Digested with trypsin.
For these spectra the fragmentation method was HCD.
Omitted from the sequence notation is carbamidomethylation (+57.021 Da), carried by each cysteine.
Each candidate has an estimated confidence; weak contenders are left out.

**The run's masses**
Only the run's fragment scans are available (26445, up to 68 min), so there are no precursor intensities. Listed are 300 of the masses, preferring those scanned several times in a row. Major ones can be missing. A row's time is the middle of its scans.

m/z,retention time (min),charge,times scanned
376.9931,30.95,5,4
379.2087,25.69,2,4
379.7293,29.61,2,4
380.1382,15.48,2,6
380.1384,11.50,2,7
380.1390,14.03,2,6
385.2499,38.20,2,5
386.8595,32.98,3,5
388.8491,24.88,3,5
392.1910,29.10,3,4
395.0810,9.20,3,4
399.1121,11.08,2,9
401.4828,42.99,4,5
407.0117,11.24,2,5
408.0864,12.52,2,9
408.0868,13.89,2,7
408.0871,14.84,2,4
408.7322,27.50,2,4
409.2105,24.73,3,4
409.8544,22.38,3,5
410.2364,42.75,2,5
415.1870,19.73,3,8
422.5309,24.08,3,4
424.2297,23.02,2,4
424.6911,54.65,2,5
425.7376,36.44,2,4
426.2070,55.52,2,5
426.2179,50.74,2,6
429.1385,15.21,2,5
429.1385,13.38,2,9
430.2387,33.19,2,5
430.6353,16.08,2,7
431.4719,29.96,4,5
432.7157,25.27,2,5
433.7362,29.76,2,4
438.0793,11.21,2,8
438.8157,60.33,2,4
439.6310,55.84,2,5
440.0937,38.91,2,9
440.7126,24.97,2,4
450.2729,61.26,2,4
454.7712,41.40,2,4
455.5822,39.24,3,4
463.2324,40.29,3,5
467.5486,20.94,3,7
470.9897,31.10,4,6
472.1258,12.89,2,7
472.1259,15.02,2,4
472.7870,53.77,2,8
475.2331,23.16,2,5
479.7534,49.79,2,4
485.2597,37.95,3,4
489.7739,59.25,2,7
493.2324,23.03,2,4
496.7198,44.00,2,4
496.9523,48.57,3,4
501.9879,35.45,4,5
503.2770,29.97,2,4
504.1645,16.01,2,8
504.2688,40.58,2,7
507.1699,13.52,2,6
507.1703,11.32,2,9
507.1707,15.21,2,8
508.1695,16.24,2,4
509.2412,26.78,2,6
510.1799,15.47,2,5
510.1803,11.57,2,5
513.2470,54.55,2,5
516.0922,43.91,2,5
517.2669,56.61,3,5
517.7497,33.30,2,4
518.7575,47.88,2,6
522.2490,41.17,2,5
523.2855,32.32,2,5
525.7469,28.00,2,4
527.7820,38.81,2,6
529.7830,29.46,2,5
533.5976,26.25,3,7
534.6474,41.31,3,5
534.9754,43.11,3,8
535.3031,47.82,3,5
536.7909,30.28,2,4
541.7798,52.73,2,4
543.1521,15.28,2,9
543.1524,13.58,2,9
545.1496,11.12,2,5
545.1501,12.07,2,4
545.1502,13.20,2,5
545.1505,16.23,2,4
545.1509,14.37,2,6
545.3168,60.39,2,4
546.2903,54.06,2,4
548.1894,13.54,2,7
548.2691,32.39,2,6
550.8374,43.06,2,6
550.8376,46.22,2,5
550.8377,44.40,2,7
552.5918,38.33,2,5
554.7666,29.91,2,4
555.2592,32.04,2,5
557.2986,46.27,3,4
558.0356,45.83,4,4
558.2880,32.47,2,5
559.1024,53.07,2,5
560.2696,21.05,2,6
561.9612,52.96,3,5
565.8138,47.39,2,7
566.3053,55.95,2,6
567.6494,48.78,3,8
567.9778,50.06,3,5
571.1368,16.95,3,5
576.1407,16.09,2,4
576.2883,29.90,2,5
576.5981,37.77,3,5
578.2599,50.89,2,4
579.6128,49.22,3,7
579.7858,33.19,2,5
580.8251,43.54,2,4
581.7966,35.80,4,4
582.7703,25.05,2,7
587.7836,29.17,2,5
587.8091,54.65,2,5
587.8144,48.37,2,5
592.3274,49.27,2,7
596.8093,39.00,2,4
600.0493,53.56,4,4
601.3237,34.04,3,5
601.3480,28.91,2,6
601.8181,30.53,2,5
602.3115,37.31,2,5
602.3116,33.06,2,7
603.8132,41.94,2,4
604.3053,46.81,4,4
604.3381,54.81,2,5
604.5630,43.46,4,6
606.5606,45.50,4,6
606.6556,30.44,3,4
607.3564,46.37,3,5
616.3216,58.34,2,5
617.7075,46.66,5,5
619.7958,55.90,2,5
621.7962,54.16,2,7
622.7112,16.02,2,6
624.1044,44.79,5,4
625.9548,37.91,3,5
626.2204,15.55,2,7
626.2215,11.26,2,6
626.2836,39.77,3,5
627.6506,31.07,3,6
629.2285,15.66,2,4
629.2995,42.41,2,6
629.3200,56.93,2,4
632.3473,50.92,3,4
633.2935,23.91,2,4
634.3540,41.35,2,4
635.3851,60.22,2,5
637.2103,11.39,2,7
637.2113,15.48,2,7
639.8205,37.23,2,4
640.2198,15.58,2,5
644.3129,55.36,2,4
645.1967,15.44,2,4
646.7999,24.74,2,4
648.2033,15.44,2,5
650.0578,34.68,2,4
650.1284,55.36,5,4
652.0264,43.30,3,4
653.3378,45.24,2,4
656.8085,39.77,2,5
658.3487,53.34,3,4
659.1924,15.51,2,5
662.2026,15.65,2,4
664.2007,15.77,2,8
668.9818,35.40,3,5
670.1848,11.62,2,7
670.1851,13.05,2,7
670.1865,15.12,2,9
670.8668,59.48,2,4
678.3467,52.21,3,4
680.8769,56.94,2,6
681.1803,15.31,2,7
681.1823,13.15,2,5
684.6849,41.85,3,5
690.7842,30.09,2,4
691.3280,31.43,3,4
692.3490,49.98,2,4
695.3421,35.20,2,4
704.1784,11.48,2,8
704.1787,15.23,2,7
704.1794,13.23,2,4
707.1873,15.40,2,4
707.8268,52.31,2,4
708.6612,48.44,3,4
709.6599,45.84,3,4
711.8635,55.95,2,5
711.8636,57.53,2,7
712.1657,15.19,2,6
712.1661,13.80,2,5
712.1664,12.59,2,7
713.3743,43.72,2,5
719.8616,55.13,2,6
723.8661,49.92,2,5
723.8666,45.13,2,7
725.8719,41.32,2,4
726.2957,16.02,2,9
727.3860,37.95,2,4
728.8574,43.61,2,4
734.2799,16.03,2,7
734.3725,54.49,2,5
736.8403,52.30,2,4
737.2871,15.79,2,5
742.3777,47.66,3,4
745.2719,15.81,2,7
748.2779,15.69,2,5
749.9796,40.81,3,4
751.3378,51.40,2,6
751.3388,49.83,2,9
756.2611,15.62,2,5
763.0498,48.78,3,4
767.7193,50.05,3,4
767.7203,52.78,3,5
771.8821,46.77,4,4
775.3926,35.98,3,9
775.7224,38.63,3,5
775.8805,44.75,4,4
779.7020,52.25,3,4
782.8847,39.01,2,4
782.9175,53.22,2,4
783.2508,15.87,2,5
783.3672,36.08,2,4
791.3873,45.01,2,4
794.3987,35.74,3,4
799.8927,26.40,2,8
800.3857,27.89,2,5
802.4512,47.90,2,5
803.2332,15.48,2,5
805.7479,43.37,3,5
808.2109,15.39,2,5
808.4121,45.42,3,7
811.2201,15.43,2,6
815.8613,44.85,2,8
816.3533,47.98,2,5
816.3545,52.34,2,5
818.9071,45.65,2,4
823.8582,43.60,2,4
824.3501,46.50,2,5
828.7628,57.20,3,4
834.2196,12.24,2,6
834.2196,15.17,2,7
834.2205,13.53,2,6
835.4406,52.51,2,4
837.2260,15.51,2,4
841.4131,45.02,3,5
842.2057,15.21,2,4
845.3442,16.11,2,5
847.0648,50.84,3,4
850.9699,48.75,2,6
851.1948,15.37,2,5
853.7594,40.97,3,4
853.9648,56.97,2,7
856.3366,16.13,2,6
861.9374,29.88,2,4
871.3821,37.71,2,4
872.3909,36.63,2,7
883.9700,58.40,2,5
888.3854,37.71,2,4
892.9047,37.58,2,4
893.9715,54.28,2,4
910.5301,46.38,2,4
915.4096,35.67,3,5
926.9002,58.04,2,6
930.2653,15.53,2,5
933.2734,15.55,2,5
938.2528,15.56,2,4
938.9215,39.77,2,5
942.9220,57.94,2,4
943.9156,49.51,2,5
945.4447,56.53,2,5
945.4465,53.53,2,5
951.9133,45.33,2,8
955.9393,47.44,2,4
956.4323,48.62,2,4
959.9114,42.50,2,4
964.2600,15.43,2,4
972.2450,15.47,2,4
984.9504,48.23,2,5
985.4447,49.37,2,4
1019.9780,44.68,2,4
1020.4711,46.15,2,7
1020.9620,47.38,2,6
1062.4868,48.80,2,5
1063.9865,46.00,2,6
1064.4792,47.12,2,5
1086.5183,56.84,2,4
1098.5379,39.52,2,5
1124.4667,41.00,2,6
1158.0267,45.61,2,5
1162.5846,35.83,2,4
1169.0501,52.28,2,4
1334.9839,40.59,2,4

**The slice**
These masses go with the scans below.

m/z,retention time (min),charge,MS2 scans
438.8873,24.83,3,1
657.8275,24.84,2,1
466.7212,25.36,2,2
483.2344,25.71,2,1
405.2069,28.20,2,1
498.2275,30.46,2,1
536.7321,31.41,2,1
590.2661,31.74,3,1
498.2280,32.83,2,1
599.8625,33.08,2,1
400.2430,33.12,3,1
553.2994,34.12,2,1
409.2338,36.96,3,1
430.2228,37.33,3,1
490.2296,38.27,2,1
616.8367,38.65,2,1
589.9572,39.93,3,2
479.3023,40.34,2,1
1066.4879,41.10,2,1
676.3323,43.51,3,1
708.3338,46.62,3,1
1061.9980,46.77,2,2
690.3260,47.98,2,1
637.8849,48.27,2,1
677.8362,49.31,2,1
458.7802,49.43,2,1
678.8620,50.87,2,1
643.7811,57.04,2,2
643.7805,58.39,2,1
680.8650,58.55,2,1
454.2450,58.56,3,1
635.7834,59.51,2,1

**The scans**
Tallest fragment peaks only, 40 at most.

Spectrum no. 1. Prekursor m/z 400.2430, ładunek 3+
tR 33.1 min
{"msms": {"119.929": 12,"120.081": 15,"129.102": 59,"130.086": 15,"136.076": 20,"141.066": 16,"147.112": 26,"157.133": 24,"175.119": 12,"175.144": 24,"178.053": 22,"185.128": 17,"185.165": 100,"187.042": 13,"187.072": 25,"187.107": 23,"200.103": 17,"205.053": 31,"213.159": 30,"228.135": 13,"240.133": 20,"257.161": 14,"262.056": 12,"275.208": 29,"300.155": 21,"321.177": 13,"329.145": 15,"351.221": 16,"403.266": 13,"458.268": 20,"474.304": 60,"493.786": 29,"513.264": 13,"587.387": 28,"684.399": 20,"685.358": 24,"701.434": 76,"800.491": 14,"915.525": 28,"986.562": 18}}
Peak labels:
147.112	y1 +K
275.208	y2 +K
403.266	y3 +Q
474.304	y4 +A
587.387	y5 +L
701.434	y6 +N
351.221	y6 2+
800.491	y7 +V
915.525	y8 +D
458.268	y8 2+
986.562	y9 +A
493.786	y9 2+
213.159	b2 +VL
129.102	y1-H2O
130.086	y1-NH3
684.399	y6-NH3
185.165	a2
157.133	int. LA-CO
185.128	int. LA
187.072	int. AD
200.103	int. AQ
228.135	int. NL
257.161	int. QK
300.155	int. LAD
329.145	int. DVN
Proposed peptide: VLADVNLAQKK (99%)

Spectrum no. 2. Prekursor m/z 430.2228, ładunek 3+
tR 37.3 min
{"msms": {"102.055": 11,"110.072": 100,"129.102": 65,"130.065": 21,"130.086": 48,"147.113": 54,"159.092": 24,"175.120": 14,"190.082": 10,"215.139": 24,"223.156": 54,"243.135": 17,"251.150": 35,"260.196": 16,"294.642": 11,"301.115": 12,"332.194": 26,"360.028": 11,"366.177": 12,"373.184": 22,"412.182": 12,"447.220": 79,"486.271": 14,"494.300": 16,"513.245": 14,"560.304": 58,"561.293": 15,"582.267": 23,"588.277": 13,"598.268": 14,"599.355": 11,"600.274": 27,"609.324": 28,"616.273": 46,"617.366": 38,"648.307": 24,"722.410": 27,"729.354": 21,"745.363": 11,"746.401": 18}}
Peak labels:
147.113	y1 +K
332.194	y3 +GQ
447.220	y4 +N(+0.98)
560.304	y5 +I
616.273	b5
729.354	b6 +I
129.102	y1-H2O
130.086	y1-NH3
412.182	b4-H2O
598.268	b5-H2O
588.277	a5
301.115	int. N(+0.98)GQ
102.055	E immonium
159.092	W immonium
Proposed peptide: KGDEWIIN(+0.98)GQK (85%); or KGDEWILN(+0.98)GQK (15%)

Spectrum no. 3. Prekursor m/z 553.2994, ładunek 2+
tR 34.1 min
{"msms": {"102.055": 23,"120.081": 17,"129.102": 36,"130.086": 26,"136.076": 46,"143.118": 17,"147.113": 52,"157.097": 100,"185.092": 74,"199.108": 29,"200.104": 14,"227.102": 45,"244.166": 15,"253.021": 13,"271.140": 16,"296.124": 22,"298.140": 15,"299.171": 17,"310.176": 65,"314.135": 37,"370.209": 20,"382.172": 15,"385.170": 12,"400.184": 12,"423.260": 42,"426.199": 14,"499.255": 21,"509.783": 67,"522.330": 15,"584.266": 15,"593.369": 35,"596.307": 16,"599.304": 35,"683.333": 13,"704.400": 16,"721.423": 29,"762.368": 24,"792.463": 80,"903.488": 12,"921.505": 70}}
Peak labels:
147.113	y1 +K
310.176	y2 +Y
423.260	y3 +I
522.330	y4 +V
593.369	y5 +A
721.423	y6 +Q
792.463	y7 +A
921.505	y8 +E
509.783	y9 2+ +P
185.092	b2 +SP
314.135	b3 +E
385.170	b4 +A
584.266	b6 +QA
683.333	b7 +V
129.102	y1-H2O
130.086	y1-NH3
704.400	y6-NH3
903.488	y8-H2O
296.124	b3-H2O
157.097	a2
199.108	int. PE-CO
200.104	int. AQ
227.102	int. PE
271.140	int. AQA
298.140	int. PEA
299.171	int. QAV
370.209	int. AQAV
400.184	int. EAQA
426.199	int. PEAQ
596.307	int. PEAQAV
102.055	E immonium
136.076	Y immonium
Proposed peptide: SPEAQAVIYK (99%)

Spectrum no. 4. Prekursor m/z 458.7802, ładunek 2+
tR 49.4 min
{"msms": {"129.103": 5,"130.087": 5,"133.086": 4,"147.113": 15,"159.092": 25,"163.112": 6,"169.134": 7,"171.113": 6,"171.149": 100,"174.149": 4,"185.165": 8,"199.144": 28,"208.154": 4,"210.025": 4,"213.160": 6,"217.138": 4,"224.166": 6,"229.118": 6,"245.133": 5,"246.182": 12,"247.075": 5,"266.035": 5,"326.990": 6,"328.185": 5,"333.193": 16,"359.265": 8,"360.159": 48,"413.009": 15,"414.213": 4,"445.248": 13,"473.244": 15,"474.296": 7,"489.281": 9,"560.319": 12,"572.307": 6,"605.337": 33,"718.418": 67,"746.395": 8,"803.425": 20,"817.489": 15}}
Peak labels:
147.113	y1 +K
246.182	y2 +V
359.265	y3 +L
474.296	y4 +D
605.337	y5 +M
718.418	y6 +I
817.489	y7 +V
199.144	b2 +VV
129.103	y1-H2O
130.087	y1-NH3
171.149	a2
185.165	int. VI-CO
213.160	int. VI
217.138	int. IM-CO
229.118	int. DL
245.133	int. IM
247.075	int. MD
360.159	int. IMD
473.244	int. IMDL
Proposed peptide: VVIMDLVK (99%)

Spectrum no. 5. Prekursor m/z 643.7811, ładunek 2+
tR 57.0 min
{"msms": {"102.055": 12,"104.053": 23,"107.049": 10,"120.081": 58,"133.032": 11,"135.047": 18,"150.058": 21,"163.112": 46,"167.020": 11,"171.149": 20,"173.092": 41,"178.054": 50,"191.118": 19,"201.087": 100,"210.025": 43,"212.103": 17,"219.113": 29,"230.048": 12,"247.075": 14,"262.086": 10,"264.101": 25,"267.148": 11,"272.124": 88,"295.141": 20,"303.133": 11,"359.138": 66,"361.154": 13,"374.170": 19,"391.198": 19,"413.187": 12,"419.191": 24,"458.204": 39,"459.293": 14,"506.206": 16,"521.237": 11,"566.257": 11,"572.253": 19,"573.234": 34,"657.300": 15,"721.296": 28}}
Peak labels:
150.058	y1 +M
264.101	y2 +N
721.296	y6
201.087	b2 +AE
272.124	b3 +A
419.191	b4 +F
566.257	b5 +F
247.075	y2-NH3
657.300	y6-CH4SO
173.092	a2
391.198	a4
191.118	int. AF-CO
212.103	int. PN
219.113	int. AF
262.086	int. NM(+15.99)
267.148	int. FF-CO
295.141	int. FF
359.138	int. PNM(+15.99)
361.154	int. NM(+15.99)V
458.204	int. PNM(+15.99)V
506.206	int. FPNM(+15.99)
102.055	E immonium
104.053	M immonium
120.081	F immonium
Proposed peptide: AEAFFPNM(+15.99)VNM (99%)

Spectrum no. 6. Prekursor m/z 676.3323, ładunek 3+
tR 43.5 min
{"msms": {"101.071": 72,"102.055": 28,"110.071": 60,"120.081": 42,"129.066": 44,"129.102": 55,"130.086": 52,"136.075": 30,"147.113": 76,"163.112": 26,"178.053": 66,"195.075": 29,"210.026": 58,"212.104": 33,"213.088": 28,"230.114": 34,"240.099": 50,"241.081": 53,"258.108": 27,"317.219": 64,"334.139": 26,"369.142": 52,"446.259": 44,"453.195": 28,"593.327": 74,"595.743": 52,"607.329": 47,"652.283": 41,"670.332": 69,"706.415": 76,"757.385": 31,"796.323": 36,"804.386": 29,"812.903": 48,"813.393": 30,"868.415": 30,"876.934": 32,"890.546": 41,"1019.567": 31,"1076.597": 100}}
Peak labels:
147.113	y1 +K
317.219	y3 +GI
446.259	y4 +E
593.327	y5 +F
706.415	y6 +L
890.546	y8 +AL
1019.567	y9 +E
1076.597	y10 +G
607.329	y11 2+ +H
757.385	y14 2+ +NEG
258.108	b2 +QE
129.102	y1-H2O
130.086	y1-NH3
812.903	y15-NH3 2+
876.934	y16-NH3 2+
240.099	b2-H2O
241.081	b2-NH3
369.142	b3-NH3
796.323	b7-H2O
595.743	b11-H2O 2+
652.283	b12-H2O 2+
101.071	a1
230.114	a2
670.332	prec-H2O 3+
334.139	int. FEG
102.055	E immonium
110.071	H immonium
120.081	F immonium
Proposed peptide: QEQQNEGHGEALLFEGIK (99%)

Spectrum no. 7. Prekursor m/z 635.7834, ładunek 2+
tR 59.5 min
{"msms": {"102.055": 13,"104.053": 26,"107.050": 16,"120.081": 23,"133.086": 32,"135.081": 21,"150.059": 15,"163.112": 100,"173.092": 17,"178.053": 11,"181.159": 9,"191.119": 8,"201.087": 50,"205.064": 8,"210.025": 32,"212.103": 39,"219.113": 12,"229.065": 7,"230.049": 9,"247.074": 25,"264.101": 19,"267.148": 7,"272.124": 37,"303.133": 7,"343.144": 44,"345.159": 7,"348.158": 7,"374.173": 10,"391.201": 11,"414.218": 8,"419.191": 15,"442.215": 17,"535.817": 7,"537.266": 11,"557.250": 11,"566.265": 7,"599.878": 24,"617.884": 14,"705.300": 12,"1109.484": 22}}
Relative to scan 5, the neutral mass is about 16.00 Da lighter. Recurring here: that scan's b2, b3, b4, b5, y1 and y2. Shifted by that mass: that scan's y6 to 705.300.
Peak labels:
150.059	y1 +M
264.101	y2 +N
705.300	y6
201.087	b2 +AE
272.124	b3 +A
419.191	b4 +F
566.265	b5 +F
247.074	y2-NH3
345.159	y3-H2O
173.092	a2
391.201	a4
343.144	int. PNM
348.158	int. EAF
442.215	int. PNMV
102.055	E immonium
104.053	M immonium
120.081	F immonium
Proposed peptide: AEAFFPNMVNM (99%)

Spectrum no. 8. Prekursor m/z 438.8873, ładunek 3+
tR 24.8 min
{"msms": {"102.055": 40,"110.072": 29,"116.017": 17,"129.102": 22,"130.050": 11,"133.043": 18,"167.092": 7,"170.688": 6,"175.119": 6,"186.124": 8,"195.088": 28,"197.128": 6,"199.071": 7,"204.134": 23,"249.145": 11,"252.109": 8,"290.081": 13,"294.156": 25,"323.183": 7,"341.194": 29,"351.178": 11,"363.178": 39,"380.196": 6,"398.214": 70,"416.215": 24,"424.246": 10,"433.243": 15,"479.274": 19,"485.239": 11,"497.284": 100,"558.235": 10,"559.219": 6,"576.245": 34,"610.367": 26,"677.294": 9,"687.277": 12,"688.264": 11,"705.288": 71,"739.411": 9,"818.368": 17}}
Peak labels:
204.134	y2 +GK
341.194	y3 +H
398.214	y4 +G
497.284	y5 +V
249.145	y5 2+
610.367	y6 +I
739.411	y7 +E
186.124	b2 +KG
416.215	b4 +TE
576.245	b5 +C
705.288	b6 +E
818.368	b7 +I
129.102	y1-H2O
323.183	y3-H2O
558.235	b5-H2O
559.219	b5-NH3
687.277	b6-H2O
688.264	b6-NH3
677.294	a6
167.092	int. GH-CO
195.088	int. GH
252.109	int. GHG
290.081	int. EC
294.156	int. VGH
351.178	int. VGHG
102.055	E immonium
110.072	H immonium
133.043	C(cam) immonium
Proposed peptide: KGTECEIVGHGK (99%)

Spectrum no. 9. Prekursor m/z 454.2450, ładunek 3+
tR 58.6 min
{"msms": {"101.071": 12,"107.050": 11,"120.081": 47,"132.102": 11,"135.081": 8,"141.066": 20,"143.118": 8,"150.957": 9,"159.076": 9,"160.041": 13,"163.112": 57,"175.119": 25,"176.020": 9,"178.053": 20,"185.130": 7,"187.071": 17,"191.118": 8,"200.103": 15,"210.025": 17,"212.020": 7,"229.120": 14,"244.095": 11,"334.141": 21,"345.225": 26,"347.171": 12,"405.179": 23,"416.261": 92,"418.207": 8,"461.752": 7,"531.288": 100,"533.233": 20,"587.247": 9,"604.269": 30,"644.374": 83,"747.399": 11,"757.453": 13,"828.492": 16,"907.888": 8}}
Peak labels:
175.119	y1 +R
345.225	y3 +GL
416.261	y4 +A
531.288	y5 +D
644.374	y6 +L
757.453	y7 +I
828.492	y8 +A
187.071	b2 +AD
334.141	b3 +F
405.179	b4 +A
533.233	b5 +Q
604.269	b6 +A
587.247	b6-NH3
159.076	a2
185.130	int. AI
200.103	int. AQ
229.120	int. LD
347.171	int. FAQ
418.207	int. FAQA
101.071	Q immonium
120.081	F immonium
Proposed peptide: ADFAQAILDAGLR (99%)

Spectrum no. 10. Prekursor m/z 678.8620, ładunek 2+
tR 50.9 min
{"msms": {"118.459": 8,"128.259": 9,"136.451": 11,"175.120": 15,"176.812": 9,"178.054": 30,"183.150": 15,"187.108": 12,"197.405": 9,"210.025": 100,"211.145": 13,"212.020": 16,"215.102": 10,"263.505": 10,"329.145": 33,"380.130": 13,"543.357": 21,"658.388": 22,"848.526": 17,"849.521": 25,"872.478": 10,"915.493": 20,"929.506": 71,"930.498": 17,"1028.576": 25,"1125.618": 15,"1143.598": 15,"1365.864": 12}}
Peak labels:
175.120	y1 +R
543.357	y5
658.388	y6 +D
872.478	y8 +DV
929.506	y9 +G
1028.576	y10 +V
1143.598	y11 +D
329.145	b4
Proposed peptide: GGVDVGDVDALALR (85%); or GGVDVGDVDALAIR (15%)

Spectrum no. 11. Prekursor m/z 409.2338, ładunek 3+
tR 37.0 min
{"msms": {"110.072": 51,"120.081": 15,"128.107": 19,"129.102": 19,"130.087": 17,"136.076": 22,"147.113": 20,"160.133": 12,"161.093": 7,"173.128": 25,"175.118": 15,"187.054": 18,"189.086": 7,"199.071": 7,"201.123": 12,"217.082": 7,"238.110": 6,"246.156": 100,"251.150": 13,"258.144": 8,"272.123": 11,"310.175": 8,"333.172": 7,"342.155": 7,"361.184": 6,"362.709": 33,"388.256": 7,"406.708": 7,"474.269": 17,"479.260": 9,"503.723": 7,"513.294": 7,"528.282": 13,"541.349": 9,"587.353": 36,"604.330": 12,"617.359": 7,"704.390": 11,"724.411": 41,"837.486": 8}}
Peak labels:
175.118	y1 +R
246.156	y2 +A
361.184	y3 +D
474.269	y4 +I
587.353	y5 +L
724.411	y6 +H
362.709	y6 2+
837.486	y7 +I
513.294	y9 2+ +ST
201.123	b2 +VT
173.128	a2
161.093	int. TS-CO
189.086	int. TS
251.150	int. IH
479.260	int. HLID
110.072	H immonium
Proposed peptide: VTSTIHLIDAR (99%)

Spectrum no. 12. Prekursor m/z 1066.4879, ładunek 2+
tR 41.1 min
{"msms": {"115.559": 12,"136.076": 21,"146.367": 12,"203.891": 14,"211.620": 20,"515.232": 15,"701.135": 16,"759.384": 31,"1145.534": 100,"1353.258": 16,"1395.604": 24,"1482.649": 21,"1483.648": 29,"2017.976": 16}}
Peak labels:
759.384	y7
1145.534	y11
1395.604	y13 +SY
1482.649	y14 +S
136.076	Y immonium
1483.648	y14 isotope
Proposed peptide: VGGSYSVSSYPDSSPSEDLAK (60%)

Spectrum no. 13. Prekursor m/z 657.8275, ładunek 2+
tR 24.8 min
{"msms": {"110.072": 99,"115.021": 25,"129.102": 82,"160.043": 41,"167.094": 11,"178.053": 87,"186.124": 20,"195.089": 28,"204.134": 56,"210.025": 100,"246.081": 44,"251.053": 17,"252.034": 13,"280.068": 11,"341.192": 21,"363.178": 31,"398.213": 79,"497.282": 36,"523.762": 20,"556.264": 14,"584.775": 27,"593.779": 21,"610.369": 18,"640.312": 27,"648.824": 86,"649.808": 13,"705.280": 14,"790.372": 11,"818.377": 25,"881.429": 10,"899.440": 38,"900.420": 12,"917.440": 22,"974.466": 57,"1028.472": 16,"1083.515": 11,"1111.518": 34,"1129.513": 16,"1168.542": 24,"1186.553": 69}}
Same neutral mass as scan 8, in a different charge state and at about the same time. Shared peaks include scan 8's b2, b6, b7, y2, y3, y4, y5 and y6.
Peak labels:
204.134	y2 +GK
341.192	y3 +H
398.213	y4 +G
497.282	y5 +V
610.369	y6 +I
899.440	y8 +CE
1186.553	y11 +GTE
593.779	y11 2+
186.124	b2 +KG
705.280	b6
818.377	b7 +I
917.440	b8 +V
974.466	b9 +G
1111.518	b10 +H
556.264	b10 2+
1168.542	b11 +G
584.775	b11 2+
129.102	y1-H2O
881.429	y8-H2O
900.420	b8-NH3
790.372	a7
648.824	prec-H2O 2+
167.094	int. GH-CO
195.089	int. GH
110.072	H immonium
Proposed peptide: KGTECEIVGHGK (99%)

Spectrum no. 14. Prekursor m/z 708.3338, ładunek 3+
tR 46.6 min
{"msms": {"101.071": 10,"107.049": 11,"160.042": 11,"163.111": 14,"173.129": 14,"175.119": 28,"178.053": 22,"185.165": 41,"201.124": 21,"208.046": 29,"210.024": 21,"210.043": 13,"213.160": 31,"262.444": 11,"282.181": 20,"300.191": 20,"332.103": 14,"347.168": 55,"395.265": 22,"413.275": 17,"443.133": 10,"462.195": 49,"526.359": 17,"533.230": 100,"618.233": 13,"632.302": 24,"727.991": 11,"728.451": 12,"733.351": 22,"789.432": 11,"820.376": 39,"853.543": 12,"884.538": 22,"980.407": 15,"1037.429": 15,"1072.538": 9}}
Peak labels:
175.119	y1 +R
347.168	y3 +GD
462.195	y4 +N(+0.98)
533.230	y5 +A
632.302	y6 +V
733.351	y7 +T
820.376	y8 +S
980.407	y9 +C
1037.429	y10 +G
213.160	b2 +VL
300.191	b3 +S
413.275	b4 +I
526.359	b5 +L
282.181	b3-H2O
395.265	b4-H2O
185.165	a2
173.129	int. LS-CO
201.124	int. LS
332.103	int. CNG
101.071	Q immonium
Proposed peptide: VLSILSAQCNGCSTVAN(+0.98)GDR (99%)

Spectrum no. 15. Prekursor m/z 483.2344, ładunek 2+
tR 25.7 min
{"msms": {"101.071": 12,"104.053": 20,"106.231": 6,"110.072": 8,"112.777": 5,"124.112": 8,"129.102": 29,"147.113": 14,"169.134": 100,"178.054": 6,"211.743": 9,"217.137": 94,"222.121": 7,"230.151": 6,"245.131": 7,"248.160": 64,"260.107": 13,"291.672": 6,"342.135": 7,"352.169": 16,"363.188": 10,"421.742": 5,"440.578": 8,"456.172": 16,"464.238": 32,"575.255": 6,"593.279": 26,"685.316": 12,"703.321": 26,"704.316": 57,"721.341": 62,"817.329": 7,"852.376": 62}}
Peak labels:
147.113	y1 +K
248.160	y2 +T
363.188	y3 +D
464.238	y4 +T
593.279	y5 +E
721.341	y6 +Q
852.376	y7 +M
245.131	b2 +IM
129.102	y1-H2O
230.151	y2-H2O
703.321	y6-H2O
704.316	y6-NH3
352.169	y6-H2O 2+
217.137	a2
260.107	int. MQ
101.071	Q immonium
104.053	M immonium
Proposed peptide: IMQETDTK (99%)

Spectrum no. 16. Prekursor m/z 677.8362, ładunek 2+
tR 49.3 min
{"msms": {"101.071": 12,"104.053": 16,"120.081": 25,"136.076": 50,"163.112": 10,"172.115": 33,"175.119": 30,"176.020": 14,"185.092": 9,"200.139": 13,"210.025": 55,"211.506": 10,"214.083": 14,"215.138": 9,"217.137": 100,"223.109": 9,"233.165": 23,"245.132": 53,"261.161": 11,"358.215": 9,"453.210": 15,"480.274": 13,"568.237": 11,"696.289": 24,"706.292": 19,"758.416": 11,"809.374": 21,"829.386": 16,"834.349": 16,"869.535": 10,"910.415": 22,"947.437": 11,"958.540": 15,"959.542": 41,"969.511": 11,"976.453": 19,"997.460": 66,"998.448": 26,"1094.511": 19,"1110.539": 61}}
Peak labels:
175.119	y1 +R
453.210	y3 +YD
568.237	y4 +D
696.289	y5 +Q
809.374	y6 +L
910.415	y7 +T
997.460	y8 +S
1110.539	y9 +L
245.132	b2 +ML
358.215	b3 +L
217.137	a2
215.138	int. TL
101.071	Q immonium
104.053	M immonium
136.076	Y immonium
Proposed peptide: MLLSTLQDYDR (99%)

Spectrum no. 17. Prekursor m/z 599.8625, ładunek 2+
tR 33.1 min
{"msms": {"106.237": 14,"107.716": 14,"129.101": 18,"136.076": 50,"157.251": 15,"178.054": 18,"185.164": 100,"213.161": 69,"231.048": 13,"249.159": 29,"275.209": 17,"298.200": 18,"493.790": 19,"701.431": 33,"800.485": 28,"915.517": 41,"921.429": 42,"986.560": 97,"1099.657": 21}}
Same neutral mass as scan 1, at another charge and at about the same time. The peaks in common include that scan's b2, y2, y6, y7, y8, y9 and y9 2+.
Peak labels:
275.209	y2 +KK
701.431	y6
800.485	y7 +V
915.517	y8 +D
986.560	y9 +A
493.790	y9 2+
1099.657	y10 +L
213.161	b2 +VL
129.101	y1-H2O
185.164	a2
Proposed peptide: VLADVNLAQKK (99%)

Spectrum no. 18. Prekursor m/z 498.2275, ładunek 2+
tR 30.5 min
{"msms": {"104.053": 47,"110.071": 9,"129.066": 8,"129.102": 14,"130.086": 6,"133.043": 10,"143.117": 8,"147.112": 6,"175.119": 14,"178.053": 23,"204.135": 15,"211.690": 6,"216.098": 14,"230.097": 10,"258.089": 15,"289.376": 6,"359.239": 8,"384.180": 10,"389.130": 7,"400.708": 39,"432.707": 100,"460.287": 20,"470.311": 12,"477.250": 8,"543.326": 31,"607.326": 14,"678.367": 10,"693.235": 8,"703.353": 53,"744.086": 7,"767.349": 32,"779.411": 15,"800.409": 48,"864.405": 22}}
Peak labels:
175.119	y1 +R
359.239	y3 +IA
460.287	y4 +T
607.326	y5 +M(+15.99)
767.349	y6 +C
384.180	y6 2+
864.405	y7 +P
432.707	y7 2+
389.130	b3 +MPC
543.326	y5-CH4SO
703.353	y6-CH4SO
800.409	y7-CH4SO
400.708	y7-CH4SO 2+
230.097	int. PC-CO
258.089	int. PC
104.053	M immonium
133.043	C(cam) immonium
Proposed peptide: MPCM(+15.99)TIAR (99%)

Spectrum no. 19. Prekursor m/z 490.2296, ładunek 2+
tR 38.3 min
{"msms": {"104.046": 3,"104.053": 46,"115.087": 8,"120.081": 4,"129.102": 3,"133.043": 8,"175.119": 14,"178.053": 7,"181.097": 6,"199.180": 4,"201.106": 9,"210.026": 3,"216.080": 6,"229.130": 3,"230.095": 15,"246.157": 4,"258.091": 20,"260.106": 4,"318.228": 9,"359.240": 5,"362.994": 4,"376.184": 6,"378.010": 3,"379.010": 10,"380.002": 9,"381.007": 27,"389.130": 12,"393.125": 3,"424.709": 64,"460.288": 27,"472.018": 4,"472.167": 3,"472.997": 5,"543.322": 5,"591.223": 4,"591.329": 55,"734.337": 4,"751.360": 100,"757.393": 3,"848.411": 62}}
Relative to scan 18, the neutral mass is about 16.00 Da lighter. The peaks in common include scan 18's b3, y1, y3 and y4. Moved by the same mass, divided by the ion's charge: scan 18's y5 to 591.329, y6 to 751.360, y6 2+ to 376.184, y7 to 848.411, y7 2+ to 424.709.
Peak labels:
175.119	y1 +R
246.157	y2 +A
359.240	y3 +I
460.288	y4 +T
591.329	y5 +M
751.360	y6 +C
376.184	y6 2+
848.411	y7 +P
424.709	y7 2+
389.130	b3 +MPC
229.130	y2-NH3
734.337	y6-NH3
201.106	a2
230.095	int. PC-CO
258.091	int. PC
393.125	int. CMT
104.053	M immonium
133.043	C(cam) immonium
Proposed peptide: MPCMTIAR (99%)

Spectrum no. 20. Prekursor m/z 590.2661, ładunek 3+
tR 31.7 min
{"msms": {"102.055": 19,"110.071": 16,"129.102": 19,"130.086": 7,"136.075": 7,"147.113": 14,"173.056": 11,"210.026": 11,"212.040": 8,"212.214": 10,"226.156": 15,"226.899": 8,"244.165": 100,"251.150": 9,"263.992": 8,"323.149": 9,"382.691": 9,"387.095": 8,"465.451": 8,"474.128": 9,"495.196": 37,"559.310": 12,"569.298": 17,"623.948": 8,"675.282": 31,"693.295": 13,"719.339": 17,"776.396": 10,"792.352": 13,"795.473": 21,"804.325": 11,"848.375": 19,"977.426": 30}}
Peak labels:
147.113	y1 +K
244.165	y2 +P
559.310	y5 +DSI
719.339	y6 +C
848.375	y7 +E
977.426	y8 +E
173.056	b2 +GD
495.196	b5 +GHQ
693.295	b7 +PT
129.102	y1-H2O
130.086	y1-NH3
226.156	y2-H2O
675.282	b7-H2O
323.149	int. GHQ
102.055	E immonium
110.071	H immonium
Proposed peptide: GDGHQPTVEECDSIPK (99%)

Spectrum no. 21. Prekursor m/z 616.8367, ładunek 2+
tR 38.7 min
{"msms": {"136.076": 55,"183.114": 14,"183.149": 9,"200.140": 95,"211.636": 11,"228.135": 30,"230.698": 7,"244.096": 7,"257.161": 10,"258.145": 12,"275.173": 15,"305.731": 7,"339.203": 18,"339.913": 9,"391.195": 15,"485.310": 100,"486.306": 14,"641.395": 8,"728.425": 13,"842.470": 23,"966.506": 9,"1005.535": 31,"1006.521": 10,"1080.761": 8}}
Peak labels:
275.173	y2 +QK
485.310	y4 +PL
641.395	y6 +GV
728.425	y7 +S
842.470	y8 +N
1005.535	y9 +Y
228.135	b2 +NL
391.195	b3 +Y
257.161	y2-H2O
258.145	y2-NH3
200.140	a2
339.203	int. PLQ
136.076	Y immonium
Proposed peptide: NLYNSGVPLQK (99%)

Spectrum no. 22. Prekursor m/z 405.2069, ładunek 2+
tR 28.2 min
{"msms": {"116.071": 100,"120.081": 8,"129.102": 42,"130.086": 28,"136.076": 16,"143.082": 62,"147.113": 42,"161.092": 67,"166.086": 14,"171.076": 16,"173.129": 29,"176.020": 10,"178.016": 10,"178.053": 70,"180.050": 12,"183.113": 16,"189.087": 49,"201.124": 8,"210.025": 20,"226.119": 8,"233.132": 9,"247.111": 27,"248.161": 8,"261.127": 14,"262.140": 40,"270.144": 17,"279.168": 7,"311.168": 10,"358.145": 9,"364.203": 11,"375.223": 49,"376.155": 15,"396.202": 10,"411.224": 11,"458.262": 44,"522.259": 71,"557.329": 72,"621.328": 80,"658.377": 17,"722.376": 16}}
Peak labels:
147.113	y1 +K
375.223	y3 +DL
522.259	y4 +M(+15.99)
621.328	y5 +V
311.168	y5 2+
722.376	y6 +T
189.087	b2 +ST
129.102	y1-H2O
130.086	y1-NH3
458.262	y4-CH4SO
557.329	y5-CH4SO
279.168	y5-CH4SO 2+
658.377	y6-CH4SO
171.076	b2-H2O
270.144	b3-H2O
161.092	a2
396.202	prec-H2O 2+
376.155	int. M(+15.99)DL
Proposed peptide: STVM(+15.99)DLK (98%)

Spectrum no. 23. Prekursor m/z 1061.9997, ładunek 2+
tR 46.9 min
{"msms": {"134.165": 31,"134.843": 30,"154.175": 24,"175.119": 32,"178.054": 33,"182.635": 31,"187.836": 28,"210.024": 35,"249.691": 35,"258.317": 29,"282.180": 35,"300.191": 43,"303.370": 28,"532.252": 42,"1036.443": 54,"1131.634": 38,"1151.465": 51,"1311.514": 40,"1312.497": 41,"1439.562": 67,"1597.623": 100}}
Peak labels:
175.119	y1 +R
532.252	y5
1036.443	y10
1151.465	y11 +N(+0.98)
1311.514	y12 +C
1439.562	y13 +Q
1597.623	y15 +SA
300.191	b3 +VLS
282.180	b3-H2O
Proposed peptide: VLSILSAQCN(+0.98)GCSTVANGDR (90%)

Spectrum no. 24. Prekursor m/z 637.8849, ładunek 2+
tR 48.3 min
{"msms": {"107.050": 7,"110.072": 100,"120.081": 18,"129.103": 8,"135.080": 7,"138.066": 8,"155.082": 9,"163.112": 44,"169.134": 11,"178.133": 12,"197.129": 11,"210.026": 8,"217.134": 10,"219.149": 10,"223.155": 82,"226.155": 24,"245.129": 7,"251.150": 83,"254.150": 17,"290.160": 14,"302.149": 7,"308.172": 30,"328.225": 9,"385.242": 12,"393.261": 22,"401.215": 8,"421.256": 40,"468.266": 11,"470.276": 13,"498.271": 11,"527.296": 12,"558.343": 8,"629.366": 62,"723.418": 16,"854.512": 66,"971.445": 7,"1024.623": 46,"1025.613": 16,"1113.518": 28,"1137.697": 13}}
Peak labels:
328.225	y3 +PVI
385.242	y4 +G
629.366	y6 +PF
854.512	y8 +PK
1024.623	y10 +GI
1137.697	y11 +L
251.150	b2 +HL
308.172	b3 +G
421.256	b4 +I
290.160	b3-H2O
223.155	a2
393.261	a4
155.082	int. GP
169.134	int. PV-CO
197.129	int. PV
217.134	int. PF-CO
226.155	int. PK
245.129	int. PF
254.150	int. GPV
302.149	int. PFG
401.215	int. FGPV
470.276	int. PKPF
498.271	int. PFGPV
527.296	int. PKPFG
110.072	H immonium
120.081	F immonium
Proposed peptide: HLGIPKPFGPVI (99%)

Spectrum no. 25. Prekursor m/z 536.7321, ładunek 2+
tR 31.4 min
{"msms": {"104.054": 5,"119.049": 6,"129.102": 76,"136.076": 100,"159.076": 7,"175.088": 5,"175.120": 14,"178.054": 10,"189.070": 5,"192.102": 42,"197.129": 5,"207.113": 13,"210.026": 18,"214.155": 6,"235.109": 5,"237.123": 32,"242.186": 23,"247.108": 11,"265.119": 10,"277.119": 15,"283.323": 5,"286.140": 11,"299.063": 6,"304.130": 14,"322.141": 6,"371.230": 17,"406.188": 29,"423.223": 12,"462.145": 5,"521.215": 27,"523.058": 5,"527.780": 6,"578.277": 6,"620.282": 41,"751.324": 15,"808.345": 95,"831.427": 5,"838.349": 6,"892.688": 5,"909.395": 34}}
Peak labels:
175.120	y1 +R
406.188	y3 +CA
521.215	y4 +D
620.282	y5 +V
751.324	y6 +M
808.345	y7 +G
909.395	y8 +T
265.119	b2 +YT
322.141	b3 +G
247.108	b2-H2O
304.130	b3-H2O
237.123	a2
159.076	int. TG
189.070	int. GM
104.054	M immonium
136.076	Y immonium
Proposed peptide: YTGMVDCAR (99%)

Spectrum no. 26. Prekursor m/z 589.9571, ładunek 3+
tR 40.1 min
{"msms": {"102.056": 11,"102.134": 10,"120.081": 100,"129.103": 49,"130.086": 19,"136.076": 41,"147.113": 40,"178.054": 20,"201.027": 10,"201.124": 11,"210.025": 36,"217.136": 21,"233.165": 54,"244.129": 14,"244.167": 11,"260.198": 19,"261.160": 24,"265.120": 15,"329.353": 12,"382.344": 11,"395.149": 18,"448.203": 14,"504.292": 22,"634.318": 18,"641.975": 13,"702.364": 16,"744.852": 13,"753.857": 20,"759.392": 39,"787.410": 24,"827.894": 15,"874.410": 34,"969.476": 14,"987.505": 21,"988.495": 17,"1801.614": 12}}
Peak labels:
147.113	y1 +K
260.198	y2 +I
702.364	y6
759.392	y7 +G
874.410	y8 +D
987.505	y9 +I
753.857	y13 2+
261.160	b2 +LF
129.103	y1-H2O
130.086	y1-NH3
969.476	y9-H2O
744.852	y13-H2O 2+
233.165	a2
244.129	int. DK
102.056	E immonium
120.081	F immonium
Proposed peptide: LFEM(+15.99)DKIDGPSEEIK selected as M+1 (99%)

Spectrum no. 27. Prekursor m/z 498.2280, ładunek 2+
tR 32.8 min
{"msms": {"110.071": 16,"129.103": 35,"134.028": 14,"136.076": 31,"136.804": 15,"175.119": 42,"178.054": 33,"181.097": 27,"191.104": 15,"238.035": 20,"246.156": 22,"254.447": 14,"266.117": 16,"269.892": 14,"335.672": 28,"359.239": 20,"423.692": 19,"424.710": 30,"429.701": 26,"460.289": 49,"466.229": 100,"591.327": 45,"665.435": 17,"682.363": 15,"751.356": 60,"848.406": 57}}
The same precursor as scan 18, but 2 min later. A modification may sit on another residue here, which would move the fragments between the two sites. The peaks in common include that scan's y1, y3 and y4.
Peak labels:
175.119	y1 +R
246.156	y2 +A
359.239	y3 +I
460.289	y4 +T
591.327	y5 +M
751.356	y6 +C
848.406	y7 +P
424.710	y7 2+
181.097	b2-CH4SO
466.229	prec-CH4SO 2+
Proposed peptide: M(+15.99)PCMTIAR (99%)

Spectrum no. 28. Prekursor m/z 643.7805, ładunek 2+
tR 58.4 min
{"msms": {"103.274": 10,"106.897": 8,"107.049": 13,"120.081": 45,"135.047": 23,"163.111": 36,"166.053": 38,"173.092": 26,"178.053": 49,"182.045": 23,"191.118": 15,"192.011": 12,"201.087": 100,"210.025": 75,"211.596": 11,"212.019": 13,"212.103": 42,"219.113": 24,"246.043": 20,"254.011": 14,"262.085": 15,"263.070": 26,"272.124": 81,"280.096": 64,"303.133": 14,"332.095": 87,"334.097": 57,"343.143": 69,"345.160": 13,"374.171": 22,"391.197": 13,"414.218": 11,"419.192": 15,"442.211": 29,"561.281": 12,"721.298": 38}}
The same precursor as scan 5. A modification may sit on another residue here, which would move the fragments between the two sites. Shared peaks include that scan's b2, b3, b4 and y6.
Peak labels:
166.053	y1 +M(+15.99)
280.096	y2 +N
721.298	y6
201.087	b2 +AE
272.124	b3 +A
419.192	b4 +F
262.085	y2-H2O
263.070	y2-NH3
173.092	a2
391.197	a4
343.143	int. PNM
345.160	int. NMV
442.211	int. PNMV
120.081	F immonium
Proposed peptide: AEAFFPNMVNM(+15.99) (99%)

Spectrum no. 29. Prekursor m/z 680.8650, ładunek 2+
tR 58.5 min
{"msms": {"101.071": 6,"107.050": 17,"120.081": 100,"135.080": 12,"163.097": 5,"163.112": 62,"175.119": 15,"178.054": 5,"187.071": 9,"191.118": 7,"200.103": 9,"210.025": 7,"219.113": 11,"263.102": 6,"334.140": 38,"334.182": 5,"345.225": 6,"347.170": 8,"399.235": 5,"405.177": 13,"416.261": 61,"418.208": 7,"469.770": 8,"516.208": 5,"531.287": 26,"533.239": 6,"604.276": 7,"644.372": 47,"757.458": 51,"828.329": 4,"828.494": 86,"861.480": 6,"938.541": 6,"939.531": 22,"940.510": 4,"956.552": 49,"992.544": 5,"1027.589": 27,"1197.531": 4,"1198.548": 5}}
Same neutral mass as scan 9, in a different charge state and at about the same time. Shared peaks include that scan's b6, y1, y3, y4, y5, y6, y7 and y8.
Peak labels:
175.119	y1 +R
345.225	y3 +GL
416.261	y4 +A
531.287	y5 +D
644.372	y6 +L
757.458	y7 +I
828.494	y8 +A
956.552	y9 +Q
1027.589	y10 +A
187.071	b2 +AD
334.140	b3 +F
405.177	b4 +A
533.239	b5 +Q
604.276	b6 +A
399.235	y4-NH3
938.541	y9-H2O
939.531	y9-NH3
469.770	y9-H2O 2+
516.208	b5-NH3
191.118	int. FA-CO
200.103	int. AQ
219.113	int. FA
263.102	int. DF
347.170	int. FAQ
418.208	int. FAQA
101.071	Q immonium
120.081	F immonium
Proposed peptide: ADFAQAILDAGLR (99%)

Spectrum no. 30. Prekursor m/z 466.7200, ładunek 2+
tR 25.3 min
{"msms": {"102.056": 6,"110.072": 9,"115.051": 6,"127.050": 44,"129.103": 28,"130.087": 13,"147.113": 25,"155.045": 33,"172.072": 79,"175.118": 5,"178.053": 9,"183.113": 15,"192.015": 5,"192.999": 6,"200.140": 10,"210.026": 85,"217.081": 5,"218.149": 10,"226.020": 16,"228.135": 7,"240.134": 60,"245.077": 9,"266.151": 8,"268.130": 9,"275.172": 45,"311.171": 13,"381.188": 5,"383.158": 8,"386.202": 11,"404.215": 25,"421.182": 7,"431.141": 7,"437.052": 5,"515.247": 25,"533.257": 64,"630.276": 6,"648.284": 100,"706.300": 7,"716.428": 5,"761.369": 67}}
Peak labels:
147.113	y1 +K
218.149	y2 +A
275.172	y3 +G
404.215	y4 +E
533.257	y5 +E
648.284	y6 +D
761.369	y7 +L
381.188	y7 2+
172.072	b2 +GN
129.103	y1-H2O
130.087	y1-NH3
200.140	y2-H2O
386.202	y4-H2O
515.247	y5-H2O
630.276	y6-H2O
155.045	b2-NH3
268.130	b3-NH3
383.158	b4-NH3
217.081	int. DE-CO
228.135	int. NL
245.077	int. DE
431.141	int. DEEG
102.056	E immonium
Proposed peptide: GNLDEEGAK (99%)

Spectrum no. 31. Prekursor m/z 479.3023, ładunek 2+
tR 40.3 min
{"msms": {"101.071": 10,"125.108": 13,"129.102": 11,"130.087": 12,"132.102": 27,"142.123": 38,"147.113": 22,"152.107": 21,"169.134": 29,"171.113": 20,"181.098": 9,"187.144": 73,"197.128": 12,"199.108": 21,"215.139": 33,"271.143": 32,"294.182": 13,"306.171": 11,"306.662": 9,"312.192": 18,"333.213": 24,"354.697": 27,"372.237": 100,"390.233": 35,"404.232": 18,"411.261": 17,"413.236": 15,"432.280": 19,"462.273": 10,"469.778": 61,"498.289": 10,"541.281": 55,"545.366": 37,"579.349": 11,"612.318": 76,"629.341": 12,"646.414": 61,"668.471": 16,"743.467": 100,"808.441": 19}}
Peak labels:
147.113	y1 +K
333.213	y3 +SV
432.280	y4 +V
545.366	y5 +L
646.414	y6 +T
743.467	y7 +P
372.237	y7 2+
215.139	b2 +LT
312.192	b3 +P
413.236	b4 +T
129.102	y1-H2O
130.087	y1-NH3
197.128	b2-H2O
294.182	b3-H2O
187.144	a2
171.113	int. TP-CO
181.098	int. TP-H2O
199.108	int. TP
411.261	int. PTLV
498.289	int. PTLVS
Proposed peptide: LTPTLVSVK (99%)

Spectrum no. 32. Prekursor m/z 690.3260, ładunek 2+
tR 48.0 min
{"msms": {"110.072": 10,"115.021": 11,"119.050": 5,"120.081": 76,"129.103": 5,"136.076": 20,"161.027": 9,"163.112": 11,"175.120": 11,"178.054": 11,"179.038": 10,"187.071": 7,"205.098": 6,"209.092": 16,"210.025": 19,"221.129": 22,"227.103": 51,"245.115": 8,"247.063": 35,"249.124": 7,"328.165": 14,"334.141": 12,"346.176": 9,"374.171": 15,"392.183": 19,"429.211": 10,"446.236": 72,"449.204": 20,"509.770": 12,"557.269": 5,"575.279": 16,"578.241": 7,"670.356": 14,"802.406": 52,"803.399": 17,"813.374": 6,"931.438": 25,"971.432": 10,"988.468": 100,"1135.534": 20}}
Peak labels:
175.120	y1 +R
446.236	y4 +PSS
575.279	y5 +E
802.406	y7 +IN
931.438	y8 +E
988.468	y9 +G
1135.534	y10 +F
245.115	b2 +(+42.01)-TT
392.183	b3 +F
449.204	b4 +G
578.241	b5 +E
429.211	y4-NH3
557.269	y5-H2O
971.432	y9-NH3
227.103	b2-H2O
374.171	b3-H2O
187.071	int. GE
205.098	int. FG
221.129	int. TF-CO
249.124	int. TF
334.141	int. FGE
120.081	F immonium
Proposed peptide: (+42.01)-TTFGEINEPSSR (99%)

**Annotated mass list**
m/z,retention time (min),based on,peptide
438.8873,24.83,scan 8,KGTECEIVGHGK
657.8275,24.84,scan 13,KGTECEIVGHGK
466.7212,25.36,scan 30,GNLDEEGAK
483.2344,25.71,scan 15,IMQETDTK
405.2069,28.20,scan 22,STVM(+15.99)DLK
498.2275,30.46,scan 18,MPCM(+15.99)TIAR
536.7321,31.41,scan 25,YTGMVDCAR
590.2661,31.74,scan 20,GDGHQPTVEECDSIPK
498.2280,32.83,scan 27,M(+15.99)PCMTIAR
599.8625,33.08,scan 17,VLADVNLAQKK
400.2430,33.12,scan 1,VLADVNLAQKK
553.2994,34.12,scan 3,SPEAQAVIYK
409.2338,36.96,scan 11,VTSTIHLIDAR
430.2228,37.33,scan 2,KGDEWIIN(+0.98)GQK
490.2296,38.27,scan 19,MPCMTIAR
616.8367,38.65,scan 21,NLYNSGVPLQK
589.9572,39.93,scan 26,LFEM(+15.99)DKIDGPSEEIK selected as M+1
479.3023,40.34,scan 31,LTPTLVSVK
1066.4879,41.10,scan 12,VGGSYSVSSYPDSSPSEDLAK (uncertain)
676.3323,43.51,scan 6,QEQQNEGHGEALLFEGIK
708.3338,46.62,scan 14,VLSILSAQCNGCSTVAN(+0.98)GDR
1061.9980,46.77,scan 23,VLSILSAQCN(+0.98)GCSTVANGDR
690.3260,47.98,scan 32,(+42.01)-TTFGEINEPSSR
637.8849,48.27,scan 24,HLGIPKPFGPVI
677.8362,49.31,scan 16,MLLSTLQDYDR
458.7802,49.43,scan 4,VVIMDLVK
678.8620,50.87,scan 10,GGVDVGDVDALALR
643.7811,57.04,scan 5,AEAFFPNM(+15.99)VNM
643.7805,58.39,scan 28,AEAFFPNMVNM(+15.99)
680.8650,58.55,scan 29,ADFAQAILDAGLR
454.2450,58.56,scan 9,ADFAQAILDAGLR
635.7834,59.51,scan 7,AEAFFPNMVNM